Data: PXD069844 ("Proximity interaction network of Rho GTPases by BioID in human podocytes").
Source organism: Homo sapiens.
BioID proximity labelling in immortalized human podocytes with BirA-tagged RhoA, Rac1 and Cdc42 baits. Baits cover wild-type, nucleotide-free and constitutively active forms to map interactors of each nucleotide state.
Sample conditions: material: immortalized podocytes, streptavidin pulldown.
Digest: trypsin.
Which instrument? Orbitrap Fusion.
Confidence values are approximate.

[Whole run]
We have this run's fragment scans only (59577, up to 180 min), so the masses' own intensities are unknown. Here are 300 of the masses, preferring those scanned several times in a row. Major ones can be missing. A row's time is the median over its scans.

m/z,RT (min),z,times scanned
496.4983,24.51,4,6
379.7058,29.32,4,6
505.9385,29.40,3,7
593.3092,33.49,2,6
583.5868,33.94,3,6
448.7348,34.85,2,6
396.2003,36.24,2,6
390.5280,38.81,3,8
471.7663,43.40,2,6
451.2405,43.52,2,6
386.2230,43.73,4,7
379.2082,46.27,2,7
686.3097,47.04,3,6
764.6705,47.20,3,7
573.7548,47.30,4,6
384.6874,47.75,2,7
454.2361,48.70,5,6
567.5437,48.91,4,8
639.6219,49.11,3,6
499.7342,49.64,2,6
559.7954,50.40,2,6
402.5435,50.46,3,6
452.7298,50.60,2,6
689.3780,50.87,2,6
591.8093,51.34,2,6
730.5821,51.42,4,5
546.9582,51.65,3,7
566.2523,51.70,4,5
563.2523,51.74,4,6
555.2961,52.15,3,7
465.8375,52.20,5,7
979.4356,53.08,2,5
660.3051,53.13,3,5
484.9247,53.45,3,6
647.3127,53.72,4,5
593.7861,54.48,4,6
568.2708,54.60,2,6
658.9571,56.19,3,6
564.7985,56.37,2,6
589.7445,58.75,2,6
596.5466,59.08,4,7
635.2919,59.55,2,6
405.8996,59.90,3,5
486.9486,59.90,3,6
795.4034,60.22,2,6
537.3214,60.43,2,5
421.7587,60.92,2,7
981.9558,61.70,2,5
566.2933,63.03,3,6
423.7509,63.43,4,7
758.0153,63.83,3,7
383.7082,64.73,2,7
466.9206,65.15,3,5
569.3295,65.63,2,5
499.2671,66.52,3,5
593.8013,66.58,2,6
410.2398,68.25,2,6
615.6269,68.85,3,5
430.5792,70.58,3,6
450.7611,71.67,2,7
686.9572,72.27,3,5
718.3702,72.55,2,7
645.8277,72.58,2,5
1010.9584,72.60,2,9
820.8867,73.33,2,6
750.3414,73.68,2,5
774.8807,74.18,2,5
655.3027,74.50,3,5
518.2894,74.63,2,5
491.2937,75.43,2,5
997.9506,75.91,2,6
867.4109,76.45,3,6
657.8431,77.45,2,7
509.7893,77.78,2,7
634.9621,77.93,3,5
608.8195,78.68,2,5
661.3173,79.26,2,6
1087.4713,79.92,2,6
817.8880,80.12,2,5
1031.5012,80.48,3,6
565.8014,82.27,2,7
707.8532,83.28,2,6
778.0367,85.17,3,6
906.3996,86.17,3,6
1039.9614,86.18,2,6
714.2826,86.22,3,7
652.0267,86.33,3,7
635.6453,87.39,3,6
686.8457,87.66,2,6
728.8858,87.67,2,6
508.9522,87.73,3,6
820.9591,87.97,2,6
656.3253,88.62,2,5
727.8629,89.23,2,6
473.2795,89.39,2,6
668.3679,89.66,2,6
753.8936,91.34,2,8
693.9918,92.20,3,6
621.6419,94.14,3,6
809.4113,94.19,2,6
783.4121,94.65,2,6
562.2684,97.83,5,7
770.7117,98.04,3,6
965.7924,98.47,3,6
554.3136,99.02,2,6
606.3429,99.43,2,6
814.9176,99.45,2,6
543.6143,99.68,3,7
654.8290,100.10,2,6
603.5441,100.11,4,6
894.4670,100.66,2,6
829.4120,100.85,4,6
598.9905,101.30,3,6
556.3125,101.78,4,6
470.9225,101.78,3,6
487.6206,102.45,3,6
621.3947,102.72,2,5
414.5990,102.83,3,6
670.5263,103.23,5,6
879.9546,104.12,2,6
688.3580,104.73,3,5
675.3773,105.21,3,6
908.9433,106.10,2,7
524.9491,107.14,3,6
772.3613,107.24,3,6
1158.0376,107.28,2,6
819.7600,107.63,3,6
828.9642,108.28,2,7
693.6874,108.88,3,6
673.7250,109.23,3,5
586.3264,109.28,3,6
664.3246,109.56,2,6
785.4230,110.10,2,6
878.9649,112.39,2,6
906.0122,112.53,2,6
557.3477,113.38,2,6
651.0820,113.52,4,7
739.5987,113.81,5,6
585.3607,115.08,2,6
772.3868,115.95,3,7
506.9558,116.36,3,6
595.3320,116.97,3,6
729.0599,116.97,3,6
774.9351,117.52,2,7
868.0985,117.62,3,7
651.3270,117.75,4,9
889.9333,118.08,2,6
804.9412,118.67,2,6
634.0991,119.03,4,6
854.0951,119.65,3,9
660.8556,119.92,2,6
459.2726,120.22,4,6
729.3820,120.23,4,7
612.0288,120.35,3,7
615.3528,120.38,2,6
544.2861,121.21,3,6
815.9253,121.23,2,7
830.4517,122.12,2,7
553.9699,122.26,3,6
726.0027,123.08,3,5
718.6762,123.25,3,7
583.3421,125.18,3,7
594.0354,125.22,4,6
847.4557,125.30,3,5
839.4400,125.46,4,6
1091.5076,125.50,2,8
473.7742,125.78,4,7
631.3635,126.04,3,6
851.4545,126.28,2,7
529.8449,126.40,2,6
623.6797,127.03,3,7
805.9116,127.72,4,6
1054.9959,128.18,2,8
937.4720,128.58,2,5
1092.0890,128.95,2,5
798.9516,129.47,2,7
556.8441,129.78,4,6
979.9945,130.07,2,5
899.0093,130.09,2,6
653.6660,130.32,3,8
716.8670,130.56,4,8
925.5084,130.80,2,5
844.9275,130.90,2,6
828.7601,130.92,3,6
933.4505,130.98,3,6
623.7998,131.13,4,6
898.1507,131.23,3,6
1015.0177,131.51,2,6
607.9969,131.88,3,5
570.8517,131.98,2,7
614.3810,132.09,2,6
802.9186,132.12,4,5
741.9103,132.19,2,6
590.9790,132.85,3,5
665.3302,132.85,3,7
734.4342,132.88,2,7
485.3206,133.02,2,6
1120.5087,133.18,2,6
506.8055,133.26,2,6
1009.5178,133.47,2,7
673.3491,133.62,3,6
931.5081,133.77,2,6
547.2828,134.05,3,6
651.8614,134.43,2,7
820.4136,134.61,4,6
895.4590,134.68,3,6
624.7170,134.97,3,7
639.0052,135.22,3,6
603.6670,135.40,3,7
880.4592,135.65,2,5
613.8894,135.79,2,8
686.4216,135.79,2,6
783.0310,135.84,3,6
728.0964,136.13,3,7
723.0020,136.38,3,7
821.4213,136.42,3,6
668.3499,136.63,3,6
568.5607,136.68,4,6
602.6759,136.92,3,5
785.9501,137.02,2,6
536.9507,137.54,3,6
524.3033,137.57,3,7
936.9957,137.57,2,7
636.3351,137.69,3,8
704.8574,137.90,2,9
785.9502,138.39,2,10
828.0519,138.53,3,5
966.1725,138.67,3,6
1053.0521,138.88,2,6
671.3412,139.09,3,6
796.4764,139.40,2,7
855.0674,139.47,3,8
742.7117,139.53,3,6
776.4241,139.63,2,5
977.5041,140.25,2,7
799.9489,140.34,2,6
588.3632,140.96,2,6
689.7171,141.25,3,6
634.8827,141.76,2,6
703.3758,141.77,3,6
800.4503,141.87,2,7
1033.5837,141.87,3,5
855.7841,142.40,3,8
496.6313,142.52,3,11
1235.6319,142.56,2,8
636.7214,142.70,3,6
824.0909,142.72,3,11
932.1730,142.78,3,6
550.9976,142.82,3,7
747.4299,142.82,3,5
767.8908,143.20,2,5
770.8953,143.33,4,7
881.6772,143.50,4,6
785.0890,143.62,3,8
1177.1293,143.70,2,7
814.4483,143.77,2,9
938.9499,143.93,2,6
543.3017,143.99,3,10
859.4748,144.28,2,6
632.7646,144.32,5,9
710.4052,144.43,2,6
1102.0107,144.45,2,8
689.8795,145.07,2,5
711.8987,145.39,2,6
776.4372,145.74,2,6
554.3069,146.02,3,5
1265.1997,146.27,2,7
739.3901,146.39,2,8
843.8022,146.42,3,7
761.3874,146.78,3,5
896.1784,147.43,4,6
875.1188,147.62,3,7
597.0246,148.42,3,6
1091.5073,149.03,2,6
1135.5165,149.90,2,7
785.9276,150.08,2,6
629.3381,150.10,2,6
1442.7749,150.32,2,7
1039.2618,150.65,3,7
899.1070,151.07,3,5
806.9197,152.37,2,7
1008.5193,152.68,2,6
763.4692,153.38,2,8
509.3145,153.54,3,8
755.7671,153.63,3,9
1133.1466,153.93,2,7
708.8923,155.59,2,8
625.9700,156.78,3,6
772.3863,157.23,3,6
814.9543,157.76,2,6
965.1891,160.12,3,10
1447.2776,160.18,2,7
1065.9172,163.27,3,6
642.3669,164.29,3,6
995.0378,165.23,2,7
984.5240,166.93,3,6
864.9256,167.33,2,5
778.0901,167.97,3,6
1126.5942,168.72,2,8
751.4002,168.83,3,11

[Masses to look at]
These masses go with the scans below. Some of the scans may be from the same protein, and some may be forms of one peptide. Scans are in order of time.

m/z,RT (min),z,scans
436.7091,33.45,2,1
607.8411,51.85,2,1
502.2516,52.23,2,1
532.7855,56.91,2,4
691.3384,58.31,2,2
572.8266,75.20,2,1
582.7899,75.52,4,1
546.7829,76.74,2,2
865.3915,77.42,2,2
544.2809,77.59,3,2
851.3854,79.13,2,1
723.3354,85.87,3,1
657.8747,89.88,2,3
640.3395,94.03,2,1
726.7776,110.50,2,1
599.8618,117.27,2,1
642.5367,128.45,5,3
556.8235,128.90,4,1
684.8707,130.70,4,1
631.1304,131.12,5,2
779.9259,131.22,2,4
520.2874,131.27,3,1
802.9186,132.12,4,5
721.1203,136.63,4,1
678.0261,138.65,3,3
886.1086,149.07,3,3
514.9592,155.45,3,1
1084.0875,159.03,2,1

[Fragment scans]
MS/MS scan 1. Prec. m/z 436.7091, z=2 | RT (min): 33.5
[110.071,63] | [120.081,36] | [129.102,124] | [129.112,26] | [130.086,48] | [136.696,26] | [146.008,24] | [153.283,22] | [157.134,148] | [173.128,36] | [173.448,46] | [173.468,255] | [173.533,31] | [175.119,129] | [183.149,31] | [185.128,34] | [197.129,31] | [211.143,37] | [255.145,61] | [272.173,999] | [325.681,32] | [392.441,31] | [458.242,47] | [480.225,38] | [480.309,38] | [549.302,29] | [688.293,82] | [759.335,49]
Best match: IADDADPR (0.99)
From: Zinc finger CCCH-type antiviral protein 1 (ZC3HAV1, Q7Z2W4)
Annotation: 175.119 y1 +R; 272.173 y2 +P; 458.242 y4 +AD; 688.293 y6 +DD; 759.335 y7 +A; 185.128 b2 +IA; 255.145 y2-NH3; 157.134 a2

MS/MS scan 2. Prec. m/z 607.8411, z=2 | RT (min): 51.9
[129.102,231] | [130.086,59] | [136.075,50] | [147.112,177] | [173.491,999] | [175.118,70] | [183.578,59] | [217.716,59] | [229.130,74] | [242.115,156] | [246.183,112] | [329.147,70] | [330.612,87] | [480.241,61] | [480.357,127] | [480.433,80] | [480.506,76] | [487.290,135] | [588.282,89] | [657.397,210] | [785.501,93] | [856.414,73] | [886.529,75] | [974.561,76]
Best match: (fo)-NVSTKPSNIVK (0.85)
From: E3 ubiquitin-protein ligase RBBP6 (RBBP6, Q7Z6E9)
Annotation: 147.112 y1 +K; 246.183 y2 +V; 657.397 y6; 487.290 y9++ +STK; 242.115 b2 +(fo)-NV; 329.147 b3 +S; 856.414 b8; 129.102 y1-H2O; 130.086 y1-NH3

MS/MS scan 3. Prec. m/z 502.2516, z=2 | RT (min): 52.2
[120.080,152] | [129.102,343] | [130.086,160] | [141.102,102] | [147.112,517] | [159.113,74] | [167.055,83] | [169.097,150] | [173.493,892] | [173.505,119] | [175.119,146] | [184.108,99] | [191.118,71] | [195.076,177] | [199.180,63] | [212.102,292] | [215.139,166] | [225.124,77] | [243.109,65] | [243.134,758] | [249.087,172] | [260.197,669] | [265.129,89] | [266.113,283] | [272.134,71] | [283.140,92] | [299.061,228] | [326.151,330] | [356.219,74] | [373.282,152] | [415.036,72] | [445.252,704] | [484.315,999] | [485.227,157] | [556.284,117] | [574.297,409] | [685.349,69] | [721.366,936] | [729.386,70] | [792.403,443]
Best match: NPAFEGVNR (0.99)
From: Rho GTPase-activating protein 29 (ARHGAP29, Q52LW3)
Annotation: 175.119 y1 +R; 445.252 y4 +GVN; 574.297 y5 +E; 721.366 y6 +F; 792.403 y7 +A; 212.102 b2 +NP; 283.140 b3 +A; 272.134 y2-NH3; 556.284 y5-H2O; 195.076 b2-NH3; 265.129 b3-H2O; 266.113 b3-NH3; 184.108 a2; 120.080 imm F

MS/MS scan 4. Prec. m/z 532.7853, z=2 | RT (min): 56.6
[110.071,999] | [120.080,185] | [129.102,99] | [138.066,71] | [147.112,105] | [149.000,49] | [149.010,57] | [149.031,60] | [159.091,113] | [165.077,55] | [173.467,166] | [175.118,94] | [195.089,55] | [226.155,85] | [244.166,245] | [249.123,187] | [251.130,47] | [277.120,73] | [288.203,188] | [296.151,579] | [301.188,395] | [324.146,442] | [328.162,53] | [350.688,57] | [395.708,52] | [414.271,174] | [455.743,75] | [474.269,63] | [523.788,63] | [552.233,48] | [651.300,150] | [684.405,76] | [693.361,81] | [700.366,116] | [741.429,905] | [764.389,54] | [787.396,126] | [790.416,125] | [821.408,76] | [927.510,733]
Best match: HWGGNVLGPK (0.99)
From: Large ribosomal subunit protein eL8 (RPL7A, P62424)
Annotation: 147.112 y1 +K; 244.166 y2 +P; 301.188 y3 +G; 414.271 y4 +L; 684.405 y7 +GNV; 741.429 y8 +G; 927.510 y9 +W; 324.146 b2 +HW; 552.233 b5 +GGN; 651.300 b6 +V; 764.389 b7 +L; 821.408 b8 +G; 129.102 y1-H2O; 226.155 y2-H2O; 455.743 y9-NH3++; 296.151 a2; 328.162 GGNV internal; 110.071 imm H; 159.091 imm W

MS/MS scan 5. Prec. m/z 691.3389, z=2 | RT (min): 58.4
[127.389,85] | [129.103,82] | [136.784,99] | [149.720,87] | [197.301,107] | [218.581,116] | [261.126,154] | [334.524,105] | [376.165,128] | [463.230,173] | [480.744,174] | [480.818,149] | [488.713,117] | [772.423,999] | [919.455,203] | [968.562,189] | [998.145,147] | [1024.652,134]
Best match: TTM(ox)IM(ox)PSALQEK (0.60)
From: Rho GTPase-activating protein 29 (ARHGAP29, Q52LW3), if the peptide is right
Annotation: 772.423 y7; 919.455 y8 +M(ox); 463.230 b4; 129.103 y1-H2O; 261.126 M(ox)I internal

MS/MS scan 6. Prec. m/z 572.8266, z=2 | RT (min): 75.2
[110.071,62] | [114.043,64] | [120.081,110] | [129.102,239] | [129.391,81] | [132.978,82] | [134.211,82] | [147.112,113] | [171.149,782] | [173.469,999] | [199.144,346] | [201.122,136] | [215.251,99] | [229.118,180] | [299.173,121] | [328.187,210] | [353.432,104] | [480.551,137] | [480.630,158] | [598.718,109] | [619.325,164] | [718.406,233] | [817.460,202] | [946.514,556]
Best match: VVEVVEETIK (0.99)
From: Threonylcarbamoyladenosine tRNA methylthiotransferase (CDKAL1, Q5VV42)
Annotation: 147.112 y1 +K; 619.325 y5; 718.406 y6 +V; 817.460 y7 +V; 946.514 y8 +E; 199.144 b2 +VV; 328.187 b3 +E; 129.102 y1-H2O; 171.149 a2; 201.122 VE-CO internal; 229.118 VE internal

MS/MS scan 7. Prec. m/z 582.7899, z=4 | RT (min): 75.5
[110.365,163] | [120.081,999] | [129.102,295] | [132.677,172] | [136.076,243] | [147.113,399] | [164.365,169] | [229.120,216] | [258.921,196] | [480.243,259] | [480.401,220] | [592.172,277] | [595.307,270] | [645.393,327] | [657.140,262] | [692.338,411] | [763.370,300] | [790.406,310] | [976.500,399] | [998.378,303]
Best match: KTC(cm)TTVAFTQVNSEDK(cm)GALAK (0.35)
From: Large ribosomal subunit protein eL8 (RPL7A, P62424), if the peptide is right
Annotation: 147.113 y1 +K; 645.393 y6; 976.500 y9 +SED; 595.307 y11++ +VN; 692.338 b6; 763.370 b7 +A; 129.102 y1-H2O; 480.243 y9-NH3++; 120.081 imm F

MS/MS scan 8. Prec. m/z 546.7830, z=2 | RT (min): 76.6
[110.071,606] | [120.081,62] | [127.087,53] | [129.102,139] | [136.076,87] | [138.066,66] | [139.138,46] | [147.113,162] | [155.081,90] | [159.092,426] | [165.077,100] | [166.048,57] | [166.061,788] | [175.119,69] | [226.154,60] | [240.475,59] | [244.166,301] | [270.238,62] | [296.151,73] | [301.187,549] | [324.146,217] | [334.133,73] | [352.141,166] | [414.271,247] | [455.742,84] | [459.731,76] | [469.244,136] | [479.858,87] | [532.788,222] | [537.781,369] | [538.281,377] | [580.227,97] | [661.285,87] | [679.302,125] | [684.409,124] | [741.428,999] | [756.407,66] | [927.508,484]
Relative to scan 4, the neutral mass is about 28.00 Da heavier. Shared peaks include scan 4's y1, y2, y3, y4, y7, y8 and y9. Shifted by that mass: scan 4's b2 to 352.141, b5 to 580.227, b6 to 679.302.
Best match: (fo)-HWGGNVLGPK (0.90)
From: Large ribosomal subunit protein eL8 (RPL7A, P62424)
Annotation: 147.113 y1 +K; 244.166 y2 +P; 301.187 y3 +G; 414.271 y4 +L; 684.409 y7 +GNV; 741.428 y8 +G; 927.508 y9 +W; 166.061 b1 +(fo)-H; 352.141 b2 +W; 580.227 b5 +GGN; 679.302 b6 +V; 129.102 y1-H2O; 226.154 y2-H2O; 455.742 y9-NH3++; 334.133 b2-H2O; 661.285 b6-H2O; 138.066 a1; 324.146 a2; 537.781 parent-H2O++; 127.087 GP-CO internal; 155.081 GP internal; 110.071 imm H; 159.092 imm W; 538.281 parent-H2O++ M+1

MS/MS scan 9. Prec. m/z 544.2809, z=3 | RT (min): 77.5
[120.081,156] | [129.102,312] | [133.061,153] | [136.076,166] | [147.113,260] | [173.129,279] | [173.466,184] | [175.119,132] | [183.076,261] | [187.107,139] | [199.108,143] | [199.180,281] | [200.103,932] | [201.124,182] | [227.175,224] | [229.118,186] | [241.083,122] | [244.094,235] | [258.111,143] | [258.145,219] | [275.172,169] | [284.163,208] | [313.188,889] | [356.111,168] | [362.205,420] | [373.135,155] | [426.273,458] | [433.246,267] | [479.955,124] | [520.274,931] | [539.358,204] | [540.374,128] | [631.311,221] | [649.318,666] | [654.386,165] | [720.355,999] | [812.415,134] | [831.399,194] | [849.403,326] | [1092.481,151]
Best match: AQLLLDQEAESASQK (0.99)
From: Rho GTPase-activating protein 29 (ARHGAP29, Q52LW3)
Annotation: 147.113 y1 +K; 275.172 y2 +Q; 362.205 y3 +S; 433.246 y4 +A; 520.274 y5 +S; 649.318 y6 +E; 720.355 y7 +A; 849.403 y8 +E; 1092.481 y10 +DQ; 200.103 b2 +AQ; 313.188 b3 +L; 426.273 b4 +L; 539.358 b5 +L; 654.386 b6 +D; 129.102 y1-H2O; 258.145 y2-NH3; 631.311 y6-H2O; 183.076 b2-NH3; 199.180 LL-CO internal; 201.124 LD-CO internal; 227.175 LL internal; 229.118 LD internal; 244.094 DQ internal; 258.111 QE internal; 373.135 DQE internal

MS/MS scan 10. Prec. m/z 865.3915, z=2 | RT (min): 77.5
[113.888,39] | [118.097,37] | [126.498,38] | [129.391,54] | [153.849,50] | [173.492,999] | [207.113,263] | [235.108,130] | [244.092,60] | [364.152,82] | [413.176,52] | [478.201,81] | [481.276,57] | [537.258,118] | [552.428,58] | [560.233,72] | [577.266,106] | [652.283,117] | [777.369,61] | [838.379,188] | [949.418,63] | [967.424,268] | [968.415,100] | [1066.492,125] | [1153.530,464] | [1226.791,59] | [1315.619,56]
Best match: SFENVSVESVDSSSEK (0.99)
From: Rho GTPase-activating protein 29 (ARHGAP29, Q52LW3)
Annotation: 537.258 y5; 652.283 y6 +D; 838.379 y8 +SV; 967.424 y9 +E; 1066.492 y10 +V; 1153.530 y11 +S; 235.108 b2 +SF; 364.152 b3 +E; 478.201 b4 +N; 577.266 b5 +V; 949.418 y9-H2O; 560.233 b5-NH3; 207.113 a2; 244.092 EN internal

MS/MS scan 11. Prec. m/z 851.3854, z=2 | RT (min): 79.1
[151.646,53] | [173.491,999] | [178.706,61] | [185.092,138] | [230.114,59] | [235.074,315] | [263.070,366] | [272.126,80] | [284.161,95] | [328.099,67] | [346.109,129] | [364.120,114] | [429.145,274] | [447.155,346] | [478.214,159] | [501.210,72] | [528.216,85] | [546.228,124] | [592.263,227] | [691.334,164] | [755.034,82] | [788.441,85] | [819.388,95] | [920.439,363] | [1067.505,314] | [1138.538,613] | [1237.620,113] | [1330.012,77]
Best match: TC(cm)TTVAFTQVNSEDK (0.99)
From: Large ribosomal subunit protein eL8 (RPL7A, P62424)
Annotation: 478.214 y4; 592.263 y5 +N; 691.334 y6 +V; 819.388 y7 +Q; 920.439 y8 +T; 1067.505 y9 +F; 1138.538 y10 +A; 1237.620 y11 +V; 263.070 b2 +TC(cm); 364.120 b3 +T; 346.109 b3-H2O; 447.155 b4-H2O; 546.228 b5-H2O; 235.074 a2; 230.114 TQ internal

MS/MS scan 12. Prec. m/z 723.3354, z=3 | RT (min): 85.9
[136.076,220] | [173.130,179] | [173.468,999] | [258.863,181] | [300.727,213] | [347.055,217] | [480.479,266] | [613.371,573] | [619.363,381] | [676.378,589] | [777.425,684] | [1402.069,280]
Best match: IEEDRC(cm)SNSADITGPSFIR (0.60)
From: Rho GTPase-activating protein 29 (ARHGAP29, Q52LW3), if the peptide is right
Annotation: 619.363 y5; 676.378 y6 +G; 777.425 y7 +T

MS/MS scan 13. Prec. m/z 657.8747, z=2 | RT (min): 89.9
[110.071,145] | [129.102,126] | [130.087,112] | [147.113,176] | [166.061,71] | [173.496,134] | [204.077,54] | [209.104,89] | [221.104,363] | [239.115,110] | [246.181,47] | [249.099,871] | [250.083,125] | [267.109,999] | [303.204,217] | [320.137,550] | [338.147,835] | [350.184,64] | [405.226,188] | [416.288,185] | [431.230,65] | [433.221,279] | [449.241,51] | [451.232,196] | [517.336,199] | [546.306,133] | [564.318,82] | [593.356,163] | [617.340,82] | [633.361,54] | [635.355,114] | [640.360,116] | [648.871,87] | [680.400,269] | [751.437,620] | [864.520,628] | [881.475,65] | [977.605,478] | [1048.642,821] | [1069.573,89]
Best match: EHALLAYTLGVK (0.99)
From: Elongation factor 1-alpha 1 (EEF1A1, P68104) (or a close relative)
Annotation: 147.113 y1 +K; 246.181 y2 +V; 303.204 y3 +G; 416.288 y4 +L; 517.336 y5 +T; 680.400 y6 +Y; 751.437 y7 +A; 864.520 y8 +L; 977.605 y9 +L; 1048.642 y10 +A; 593.356 y11++ +H; 267.109 b2 +EH; 338.147 b3 +A; 451.232 b4 +L; 564.318 b5 +L; 635.355 b6 +A; 1069.573 b10; 129.102 y1-H2O; 130.087 y1-NH3; 249.099 b2-H2O; 320.137 b3-H2O; 433.221 b4-H2O; 546.306 b5-H2O; 617.340 b6-H2O; 239.115 a2; 648.871 parent-H2O++; 209.104 HA internal; 449.241 LAYT internal; 110.071 imm H

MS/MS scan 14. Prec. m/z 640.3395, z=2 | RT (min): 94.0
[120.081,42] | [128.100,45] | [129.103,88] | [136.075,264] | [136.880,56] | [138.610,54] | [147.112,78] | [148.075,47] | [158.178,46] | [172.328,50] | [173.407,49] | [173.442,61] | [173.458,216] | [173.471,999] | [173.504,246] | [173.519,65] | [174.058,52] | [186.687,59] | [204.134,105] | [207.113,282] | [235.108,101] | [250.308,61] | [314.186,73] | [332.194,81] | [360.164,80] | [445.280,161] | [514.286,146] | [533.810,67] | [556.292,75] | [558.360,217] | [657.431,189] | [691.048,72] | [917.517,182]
Best match: AYQC(cm)VVLLQGK (0.99)
From: Arginine--tRNA ligase, cytoplasmic (RARS1, P54136)
Annotation: 147.112 y1 +K; 204.134 y2 +G; 332.194 y3 +Q; 445.280 y4 +L; 558.360 y5 +L; 657.431 y6 +V; 917.517 y8 +C(cm)V; 235.108 b2 +AY; 129.103 y1-H2O; 207.113 a2; 136.075 imm Y

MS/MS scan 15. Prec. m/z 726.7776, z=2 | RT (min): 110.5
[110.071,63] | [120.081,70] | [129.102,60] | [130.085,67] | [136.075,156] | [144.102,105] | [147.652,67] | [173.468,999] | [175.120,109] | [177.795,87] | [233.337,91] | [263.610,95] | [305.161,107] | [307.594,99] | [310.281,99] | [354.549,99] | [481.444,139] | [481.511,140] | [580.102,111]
Best match: no peptide assigned

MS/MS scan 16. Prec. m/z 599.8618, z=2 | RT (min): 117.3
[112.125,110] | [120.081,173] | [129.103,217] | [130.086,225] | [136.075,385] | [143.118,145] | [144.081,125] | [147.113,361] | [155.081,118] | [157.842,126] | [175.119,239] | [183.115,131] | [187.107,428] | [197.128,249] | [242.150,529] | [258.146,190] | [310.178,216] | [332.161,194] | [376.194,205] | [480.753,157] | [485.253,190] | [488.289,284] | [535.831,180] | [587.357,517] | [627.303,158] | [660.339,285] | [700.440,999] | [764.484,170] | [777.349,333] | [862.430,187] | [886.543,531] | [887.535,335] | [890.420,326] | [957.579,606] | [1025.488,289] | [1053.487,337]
Best match: GALAK(cm)LVEAIR (0.75)
From: Large ribosomal subunit protein eL8 (RPL7A, P62424), if the peptide is right
Annotation: 175.119 y1 +R; 488.289 y4 +EAI; 587.357 y5 +V; 700.440 y6 +L; 886.543 y7 +K(cm); 957.579 y8 +A; 535.831 y9++ +L; 242.150 b3 +GAL

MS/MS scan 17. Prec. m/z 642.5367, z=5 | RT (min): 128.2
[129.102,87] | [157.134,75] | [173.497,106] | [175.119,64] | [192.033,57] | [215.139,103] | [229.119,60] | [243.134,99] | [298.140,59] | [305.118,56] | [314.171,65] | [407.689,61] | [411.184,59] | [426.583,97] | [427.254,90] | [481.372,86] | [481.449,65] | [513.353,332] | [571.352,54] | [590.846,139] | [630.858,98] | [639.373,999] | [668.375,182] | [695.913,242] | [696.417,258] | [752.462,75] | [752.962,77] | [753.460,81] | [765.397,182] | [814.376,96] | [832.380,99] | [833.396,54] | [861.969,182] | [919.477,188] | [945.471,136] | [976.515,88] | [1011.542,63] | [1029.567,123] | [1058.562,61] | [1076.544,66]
Best match: unassigned

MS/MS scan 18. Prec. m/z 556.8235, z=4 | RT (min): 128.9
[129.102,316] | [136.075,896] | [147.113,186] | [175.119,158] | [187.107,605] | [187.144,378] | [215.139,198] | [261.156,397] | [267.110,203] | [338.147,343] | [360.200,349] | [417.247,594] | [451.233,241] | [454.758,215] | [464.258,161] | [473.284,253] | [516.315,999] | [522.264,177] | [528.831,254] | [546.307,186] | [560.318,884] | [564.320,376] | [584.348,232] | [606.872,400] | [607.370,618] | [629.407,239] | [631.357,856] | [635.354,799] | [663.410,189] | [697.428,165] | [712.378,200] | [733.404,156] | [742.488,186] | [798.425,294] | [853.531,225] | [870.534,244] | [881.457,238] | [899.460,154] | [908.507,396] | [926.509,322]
Against scan 13, the neutral mass is about 909.53 Da heavier. Shared peaks include that scan's b2, b3, b4, b5, b6 and y1.
Best match: EHALLAYTLGVK(cm)QLIVGVNK (0.75)
From: Elongation factor 1-alpha 1 (EEF1A1, P68104) (or a close relative), if the peptide is right
Annotation: 147.113 y1 +K; 261.156 y2 +N; 417.247 y4 +GV; 516.315 y5 +V; 629.407 y6 +I; 742.488 y7 +L; 870.534 y8 +Q; 528.831 y9++ +K(cm); 606.872 y11++ +GV; 663.410 y12++ +L; 267.110 b2 +EH; 338.147 b3 +A; 451.233 b4 +L; 564.320 b5 +L; 635.354 b6 +A; 798.425 b7 +Y; 899.460 b8 +T; 129.102 y1-H2O; 853.531 y8-NH3; 546.307 b5-H2O; 881.457 b8-H2O; 187.144 TL-CO internal; 215.139 TL internal; 136.075 imm Y

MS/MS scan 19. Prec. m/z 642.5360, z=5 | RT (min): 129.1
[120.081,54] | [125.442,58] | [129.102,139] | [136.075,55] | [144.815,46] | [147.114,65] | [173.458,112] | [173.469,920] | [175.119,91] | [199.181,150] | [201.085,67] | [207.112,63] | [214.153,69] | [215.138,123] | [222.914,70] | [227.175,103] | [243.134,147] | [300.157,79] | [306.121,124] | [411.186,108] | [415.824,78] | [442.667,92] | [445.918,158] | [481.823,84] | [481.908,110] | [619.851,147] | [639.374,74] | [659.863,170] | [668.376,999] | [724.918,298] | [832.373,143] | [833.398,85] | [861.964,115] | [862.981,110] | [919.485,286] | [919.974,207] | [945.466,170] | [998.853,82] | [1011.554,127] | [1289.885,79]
Best match: KDGNASGTTLLEALDC(cm)ILPPTRPTDK(cm)PLR (0.35)
From: Elongation factor 1-alpha 1 (EEF1A1, P68104) (or a close relative), if the peptide is right
Annotation: 175.119 y1 +R; 619.851 y10++; 668.376 y11++ +P; 445.918 y11+++; 724.918 y12++ +L; 861.964 y14++ +C(cm)I; 919.485 y15++ +D; 1011.554 y17++ +AL; 832.373 b9; 945.466 b10 +L; 659.863 y11-NH3++; 199.181 LL-CO internal; 215.138 TL internal; 227.175 LL internal; 243.134 LE internal; 300.157 ALD internal

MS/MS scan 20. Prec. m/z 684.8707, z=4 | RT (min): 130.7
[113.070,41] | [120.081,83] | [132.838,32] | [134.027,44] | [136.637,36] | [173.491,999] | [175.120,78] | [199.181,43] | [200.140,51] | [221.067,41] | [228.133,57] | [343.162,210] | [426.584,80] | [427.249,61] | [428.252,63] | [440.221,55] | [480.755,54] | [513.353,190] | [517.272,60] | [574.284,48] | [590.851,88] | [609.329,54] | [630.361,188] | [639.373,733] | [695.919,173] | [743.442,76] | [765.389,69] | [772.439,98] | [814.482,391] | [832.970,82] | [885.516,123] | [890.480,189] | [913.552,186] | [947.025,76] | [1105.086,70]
Best match: ASGTTLLEALDC(cm)ILPPTRPTDKPLR (0.90)
From: Elongation factor 1-alpha 1 (EEF1A1, P68104) (or a close relative)
Annotation: 175.120 y1 +R; 513.353 y4 +KPL; 590.851 y10++; 639.373 y11++ +P; 426.584 y11+++; 695.919 y12++ +L; 832.970 y14++ +C(cm)I; 890.480 y15++ +D; 947.025 y16++ +L; 630.361 y11-H2O++; 743.442 y13-H2O++

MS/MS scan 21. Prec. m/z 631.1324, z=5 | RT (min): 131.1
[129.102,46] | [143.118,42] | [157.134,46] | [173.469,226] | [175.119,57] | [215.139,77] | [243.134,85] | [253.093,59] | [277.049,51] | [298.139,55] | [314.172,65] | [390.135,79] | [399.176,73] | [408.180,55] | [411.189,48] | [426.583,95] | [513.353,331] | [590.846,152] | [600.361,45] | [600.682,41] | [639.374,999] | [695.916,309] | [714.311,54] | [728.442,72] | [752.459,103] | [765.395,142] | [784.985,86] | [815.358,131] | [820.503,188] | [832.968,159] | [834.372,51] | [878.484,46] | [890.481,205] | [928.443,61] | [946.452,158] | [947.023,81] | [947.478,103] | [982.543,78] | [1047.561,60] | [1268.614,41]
Against scan 20, the neutral mass is about 415.17 Da heavier. Shared peaks include that scan's y4, y10++, y11++, y11+++, y12++, y14++, y15++ and y16++.
Best match: KDGN(deam)ASGTTLLEALDC(cm)ILPPTRPTDKPLR (0.80)
From: Elongation factor 1-alpha 1 (EEF1A1, P68104) (or a close relative), if the peptide is right
Annotation: 175.119 y1 +R; 513.353 y4 +KPL; 590.846 y10++; 639.374 y11++ +P; 426.583 y11+++; 695.916 y12++ +L; 752.459 y13++ +I; 832.968 y14++ +C(cm); 890.481 y15++ +D; 947.023 y16++ +L; 982.543 y17++ +A; 946.452 b10; 714.311 b8-H2O; 815.358 b9-H2O; 408.180 b9-H2O++; 928.443 b10-H2O; 215.139 TL internal; 243.134 LE internal; 277.049 DC(cm) internal; 314.172 LEA internal; 390.135 LDC(cm) internal

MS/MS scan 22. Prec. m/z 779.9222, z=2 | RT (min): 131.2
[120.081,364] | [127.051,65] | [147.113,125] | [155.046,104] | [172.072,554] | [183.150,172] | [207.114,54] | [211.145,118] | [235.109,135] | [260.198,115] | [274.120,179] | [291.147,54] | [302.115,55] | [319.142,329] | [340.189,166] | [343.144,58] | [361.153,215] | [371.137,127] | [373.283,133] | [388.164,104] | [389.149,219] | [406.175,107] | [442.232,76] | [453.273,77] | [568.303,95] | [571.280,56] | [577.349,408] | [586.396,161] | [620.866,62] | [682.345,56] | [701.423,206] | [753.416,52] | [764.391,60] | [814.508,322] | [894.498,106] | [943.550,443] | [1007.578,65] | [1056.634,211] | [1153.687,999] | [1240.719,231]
Best match: GNFSPLELDNVLLK (0.90)
From: Rho GTPase-activating protein 29 (ARHGAP29, Q52LW3)
Annotation: 147.113 y1 +K; 260.198 y2 +L; 373.283 y3 +L; 586.396 y5 +NV; 701.423 y6 +D; 814.508 y7 +L; 943.550 y8 +E; 1056.634 y9 +L; 1153.687 y10 +P; 577.349 y10++; 1240.719 y11 +S; 620.866 y11++; 172.072 b2 +GN; 319.142 b3 +F; 406.175 b4 +S; 155.046 b2-NH3; 302.115 b3-NH3; 388.164 b4-H2O; 389.149 b4-NH3; 291.147 a3; 183.150 PL-CO internal; 207.114 FS-CO internal; 211.145 PL internal; 235.109 FS internal; 340.189 PLE internal; 442.232 LDNV internal; 453.273 PLEL internal; 568.303 PLELD internal; 682.345 PLELDN internal; 120.081 imm F

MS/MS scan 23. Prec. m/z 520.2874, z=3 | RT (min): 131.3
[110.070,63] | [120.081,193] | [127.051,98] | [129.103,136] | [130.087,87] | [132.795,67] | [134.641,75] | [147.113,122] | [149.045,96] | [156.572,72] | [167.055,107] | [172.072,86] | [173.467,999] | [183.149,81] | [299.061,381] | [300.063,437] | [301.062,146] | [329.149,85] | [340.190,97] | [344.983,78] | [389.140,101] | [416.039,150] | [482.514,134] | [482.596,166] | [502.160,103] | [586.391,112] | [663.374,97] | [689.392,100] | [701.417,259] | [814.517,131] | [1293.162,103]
Same neutral mass as scan 22, at another charge and at about the same time. Shared peaks include that scan's b2, y1, y5, y6 and y7.
Best match: GNFSPLELDNVLLK (0.90)
From: Rho GTPase-activating protein 29 (ARHGAP29, Q52LW3)
Annotation: 147.113 y1 +K; 586.391 y5; 701.417 y6 +D; 814.517 y7 +L; 172.072 b2 +GN; 129.103 y1-H2O; 130.087 y1-NH3; 389.140 b4-NH3; 340.190 PLE internal; 120.081 imm F

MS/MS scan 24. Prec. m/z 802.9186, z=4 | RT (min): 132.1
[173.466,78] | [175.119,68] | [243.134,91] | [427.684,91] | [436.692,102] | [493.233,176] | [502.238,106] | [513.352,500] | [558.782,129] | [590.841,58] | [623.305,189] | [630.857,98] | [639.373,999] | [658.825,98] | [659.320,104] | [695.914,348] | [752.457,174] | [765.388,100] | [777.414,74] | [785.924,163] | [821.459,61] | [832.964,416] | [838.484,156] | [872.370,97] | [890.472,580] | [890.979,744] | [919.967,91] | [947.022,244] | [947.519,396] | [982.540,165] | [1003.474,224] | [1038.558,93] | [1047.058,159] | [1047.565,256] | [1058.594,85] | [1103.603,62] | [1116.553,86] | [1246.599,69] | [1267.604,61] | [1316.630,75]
Best match: K(cm)DGNASGTTLLEALDC(cm)ILPPTRPTDKPLR (0.35)
From: Elongation factor 1-alpha 1 (EEF1A1, P68104) (or a close relative), if the peptide is right
Annotation: 175.119 y1 +R; 513.352 y4 +KPL; 590.841 y10++; 639.373 y11++ +P; 695.914 y12++ +L; 752.457 y13++ +I; 832.964 y14++ +C(cm); 890.472 y15++ +D; 947.022 y16++ +L; 982.540 y17++ +A; 1047.058 y18++ +E; 1103.603 y19++ +L; 1003.474 b10; 502.238 b10++; 1116.553 b11 +L; 558.782 b11++; 623.305 b12++ +E; 1316.630 b13 +A; 658.825 b13++; 630.857 y11-NH3++; 1038.558 y18-NH3++; 872.370 b9-H2O; 436.692 b9-H2O++; 493.233 b10-H2O++; 243.134 LE internal; 890.979 y15++ M+1; 947.519 y16++ M+1; 1047.565 y18++ M+1

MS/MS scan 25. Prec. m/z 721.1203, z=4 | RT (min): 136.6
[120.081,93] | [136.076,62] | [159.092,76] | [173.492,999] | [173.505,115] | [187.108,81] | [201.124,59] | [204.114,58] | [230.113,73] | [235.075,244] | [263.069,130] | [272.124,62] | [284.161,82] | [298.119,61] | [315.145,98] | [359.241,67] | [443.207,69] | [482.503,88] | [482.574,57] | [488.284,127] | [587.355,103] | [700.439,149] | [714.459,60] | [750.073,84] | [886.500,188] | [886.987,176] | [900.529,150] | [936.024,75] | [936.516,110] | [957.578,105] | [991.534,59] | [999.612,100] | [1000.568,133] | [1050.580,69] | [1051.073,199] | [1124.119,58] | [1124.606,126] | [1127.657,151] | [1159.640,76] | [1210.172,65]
Best match: TC(cm)TTVAFTQVNSEDKGALAK(cm)LVEAIR (0.35)
From: Large ribosomal subunit protein eL8 (RPL7A, P62424), if the peptide is right
Annotation: 359.241 y3 +AIR; 488.284 y4 +E; 587.355 y5 +V; 700.439 y6 +L; 957.578 y8 +AK(cm); 886.500 y16++; 936.024 y17++ +V; 1050.580 y19++ +TQ; 1124.119 y20++ +F; 1159.640 y21++ +A; 263.069 b2 +TC(cm); 991.534 y18-NH3++; 235.075 a2; 120.081 imm F

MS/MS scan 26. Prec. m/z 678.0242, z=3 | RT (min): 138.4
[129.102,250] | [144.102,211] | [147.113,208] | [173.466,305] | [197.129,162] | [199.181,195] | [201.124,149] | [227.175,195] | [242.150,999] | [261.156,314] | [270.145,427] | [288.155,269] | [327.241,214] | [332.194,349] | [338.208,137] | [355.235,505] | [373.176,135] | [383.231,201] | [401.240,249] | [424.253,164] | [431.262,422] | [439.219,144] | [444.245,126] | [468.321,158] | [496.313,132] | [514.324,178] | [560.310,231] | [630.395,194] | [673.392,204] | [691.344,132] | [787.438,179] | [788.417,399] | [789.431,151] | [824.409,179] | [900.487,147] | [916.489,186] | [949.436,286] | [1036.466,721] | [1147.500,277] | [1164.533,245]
Best match: GAIILSSLLQSC(cm)DLEVANK (0.99)
From: Pumilio homolog 3 (PUM3, Q15397)
Annotation: 147.113 y1 +K; 261.156 y2 +N; 332.194 y3 +A; 431.262 y4 +V; 560.310 y5 +E; 673.392 y6 +L; 788.417 y7 +D; 949.436 y8 +C(cm); 1036.466 y9 +S; 1164.533 y10 +Q; 242.150 b3 +GAI; 355.235 b4 +I; 468.321 b5 +L; 129.102 y1-H2O; 1147.500 y10-NH3; 327.241 a4; 199.181 II-CO internal; 201.124 LS internal; 227.175 II internal; 270.145 LSS-H2O internal; 288.155 LSS internal; 401.240 ILSS internal

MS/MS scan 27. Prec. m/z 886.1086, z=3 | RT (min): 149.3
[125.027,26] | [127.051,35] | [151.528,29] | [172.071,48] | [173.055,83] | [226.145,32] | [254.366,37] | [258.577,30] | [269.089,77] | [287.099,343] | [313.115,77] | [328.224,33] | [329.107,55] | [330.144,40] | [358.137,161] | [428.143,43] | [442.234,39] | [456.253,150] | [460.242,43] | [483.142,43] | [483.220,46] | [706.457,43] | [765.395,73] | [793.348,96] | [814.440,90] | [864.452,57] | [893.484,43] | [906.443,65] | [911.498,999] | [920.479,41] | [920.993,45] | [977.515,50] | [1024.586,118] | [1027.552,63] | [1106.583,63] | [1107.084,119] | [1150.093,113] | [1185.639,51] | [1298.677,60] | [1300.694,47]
Best match: DGNASGTTLLEALDC(cm)ILPPTRPTDK (0.90)
From: Elongation factor 1-alpha 1 (EEF1A1, P68104) (or a close relative)
Annotation: 460.242 y4; 814.440 y7 +PTR; 911.498 y8 +P; 456.253 y8++; 1024.586 y9 +L; 1298.677 y11 +C(cm)I; 920.479 y16++; 1027.552 y18++ +TL; 1106.583 y20++ +GT; 1150.093 y21++ +S; 173.055 b2 +DG; 287.099 b3 +N; 358.137 b4 +A; 442.234 y4-H2O; 893.484 y8-H2O; 269.089 b3-H2O; 428.143 b5-NH3; 330.144 a4; 172.071 GN internal; 328.224 TLL internal; 1107.084 y20++ M+1

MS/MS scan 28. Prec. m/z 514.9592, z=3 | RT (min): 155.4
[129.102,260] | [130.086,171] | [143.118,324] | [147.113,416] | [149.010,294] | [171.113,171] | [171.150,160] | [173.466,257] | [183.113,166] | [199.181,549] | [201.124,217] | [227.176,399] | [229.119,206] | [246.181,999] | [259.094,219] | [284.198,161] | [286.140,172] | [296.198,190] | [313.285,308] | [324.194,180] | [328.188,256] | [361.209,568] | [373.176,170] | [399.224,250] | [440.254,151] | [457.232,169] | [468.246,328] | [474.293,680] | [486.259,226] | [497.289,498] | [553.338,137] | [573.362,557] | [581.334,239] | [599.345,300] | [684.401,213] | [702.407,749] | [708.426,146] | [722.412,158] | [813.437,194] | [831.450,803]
Best match: ILGLDSLEEVLDVK (0.99)
From: DEP domain-containing protein 1B (DEPDC1B, Q8WUY9)
Annotation: 147.113 y1 +K; 246.181 y2 +V; 361.209 y3 +D; 474.293 y4 +L; 573.362 y5 +V; 702.407 y6 +E; 831.450 y7 +E; 227.176 b2 +IL; 284.198 b3 +G; 599.345 b6 +LDS; 129.102 y1-H2O; 130.086 y1-NH3; 684.401 y6-H2O; 813.437 y7-H2O; 581.334 b6-H2O; 199.181 a2; 143.118 LG-CO internal; 171.113 LG internal; 183.113 SL-H2O internal; 201.124 SL internal; 229.119 LD internal; 259.094 EE internal; 286.140 GLD internal; 328.188 VLD internal; 399.224 LGLD internal; 457.232 EVLD internal

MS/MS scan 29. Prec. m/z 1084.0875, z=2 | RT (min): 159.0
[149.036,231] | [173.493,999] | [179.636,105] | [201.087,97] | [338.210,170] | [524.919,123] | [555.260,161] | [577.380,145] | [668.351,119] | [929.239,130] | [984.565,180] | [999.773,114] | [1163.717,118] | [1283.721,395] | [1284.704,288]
Best match: QLLAEESLPTTPFYFILGK (0.60)
From: WD repeat-containing protein 75 (WDR75, Q8IWA0), if the peptide is right
Annotation: 577.380 y5; 984.565 y8 +PFY; 1283.721 y11 +PTT; 338.210 b3-NH3; 555.260 PFYF internal

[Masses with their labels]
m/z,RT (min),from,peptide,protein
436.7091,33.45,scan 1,IADDADPR,ZC3HAV1
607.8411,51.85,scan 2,(fo)-NVSTKPSNIVK,RBBP6
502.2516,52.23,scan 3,NPAFEGVNR,ARHGAP29
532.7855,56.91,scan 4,HWGGNVLGPK,RPL7A
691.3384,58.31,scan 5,TTM(ox)IM(ox)PSALQEK (uncertain),"ARHGAP29, if the peptide is right"
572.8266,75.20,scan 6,VVEVVEETIK,CDKAL1
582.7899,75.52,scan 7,KTC(cm)TTVAFTQVNSEDK(cm)GALAK (only a guess),"RPL7A, if the peptide is right"
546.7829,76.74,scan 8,(fo)-HWGGNVLGPK,RPL7A
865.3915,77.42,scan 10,SFENVSVESVDSSSEK,ARHGAP29
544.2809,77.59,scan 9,AQLLLDQEAESASQK,ARHGAP29
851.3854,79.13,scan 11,TC(cm)TTVAFTQVNSEDK,RPL7A
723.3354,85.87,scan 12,IEEDRC(cm)SNSADITGPSFIR (uncertain),"ARHGAP29, if the peptide is right"
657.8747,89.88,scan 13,EHALLAYTLGVK,EEF1A1 (or a close relative)
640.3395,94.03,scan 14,AYQC(cm)VVLLQGK,RARS1
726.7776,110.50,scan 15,unlabelled,-
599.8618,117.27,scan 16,GALAK(cm)LVEAIR (uncertain),"RPL7A, if the peptide is right"
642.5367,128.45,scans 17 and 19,KDGNASGTTLLEALDC(cm)ILPPTRPTDK(cm)PLR (only a guess),"EEF1A1 (or a close relative), if the peptide is right"
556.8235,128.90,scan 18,EHALLAYTLGVK(cm)QLIVGVNK (uncertain),"EEF1A1 (or a close relative), if the peptide is right"
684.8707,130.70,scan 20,ASGTTLLEALDC(cm)ILPPTRPTDKPLR,EEF1A1 (or a close relative)
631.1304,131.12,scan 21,KDGN(deam)ASGTTLLEALDC(cm)ILPPTRPTDKPLR (uncertain),"EEF1A1 (or a close relative), if the peptide is right"
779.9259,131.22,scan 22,GNFSPLELDNVLLK,ARHGAP29
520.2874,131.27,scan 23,GNFSPLELDNVLLK,ARHGAP29
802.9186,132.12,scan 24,K(cm)DGNASGTTLLEALDC(cm)ILPPTRPTDKPLR (only a guess),"EEF1A1 (or a close relative), if the peptide is right"
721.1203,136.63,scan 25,TC(cm)TTVAFTQVNSEDKGALAK(cm)LVEAIR (only a guess),"RPL7A, if the peptide is right"
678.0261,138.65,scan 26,GAIILSSLLQSC(cm)DLEVANK,PUM3
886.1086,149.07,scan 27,DGNASGTTLLEALDC(cm)ILPPTRPTDK,EEF1A1 (or a close relative)
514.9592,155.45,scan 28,ILGLDSLEEVLDVK,DEPDC1B
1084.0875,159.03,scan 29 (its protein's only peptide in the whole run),QLLAEESLPTTPFYFILGK (uncertain),"WDR75, if the peptide is right (rests on one peptide)"

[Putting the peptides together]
- Scans 3, 9, 10, 22 and 23: 4 peptides of Rho GTPase-activating protein 29 (ARHGAP29, Q52LW3). These scans cover residues 171-200, 971-985 and 1050-1058 of its 1261 residues. Scans 5 and 12 may belong here too.
- Scans 4, 8 and 11: 2 peptides of Large ribosomal subunit protein eL8 (RPL7A, P62424). These scans cover residues 198-212 and 236-245 of its 266 residues. Scans 7, 16 and 25 may belong here too.
- Scans 13, 20 and 27: 3 peptides of Elongation factor 1-alpha 1 (EEF1A1, P68104). These scans cover residues 135-146 and 220-247 of its 462 residues. Each could also come from a close relative. Scans 18, 19, 21 and 24 may belong here too.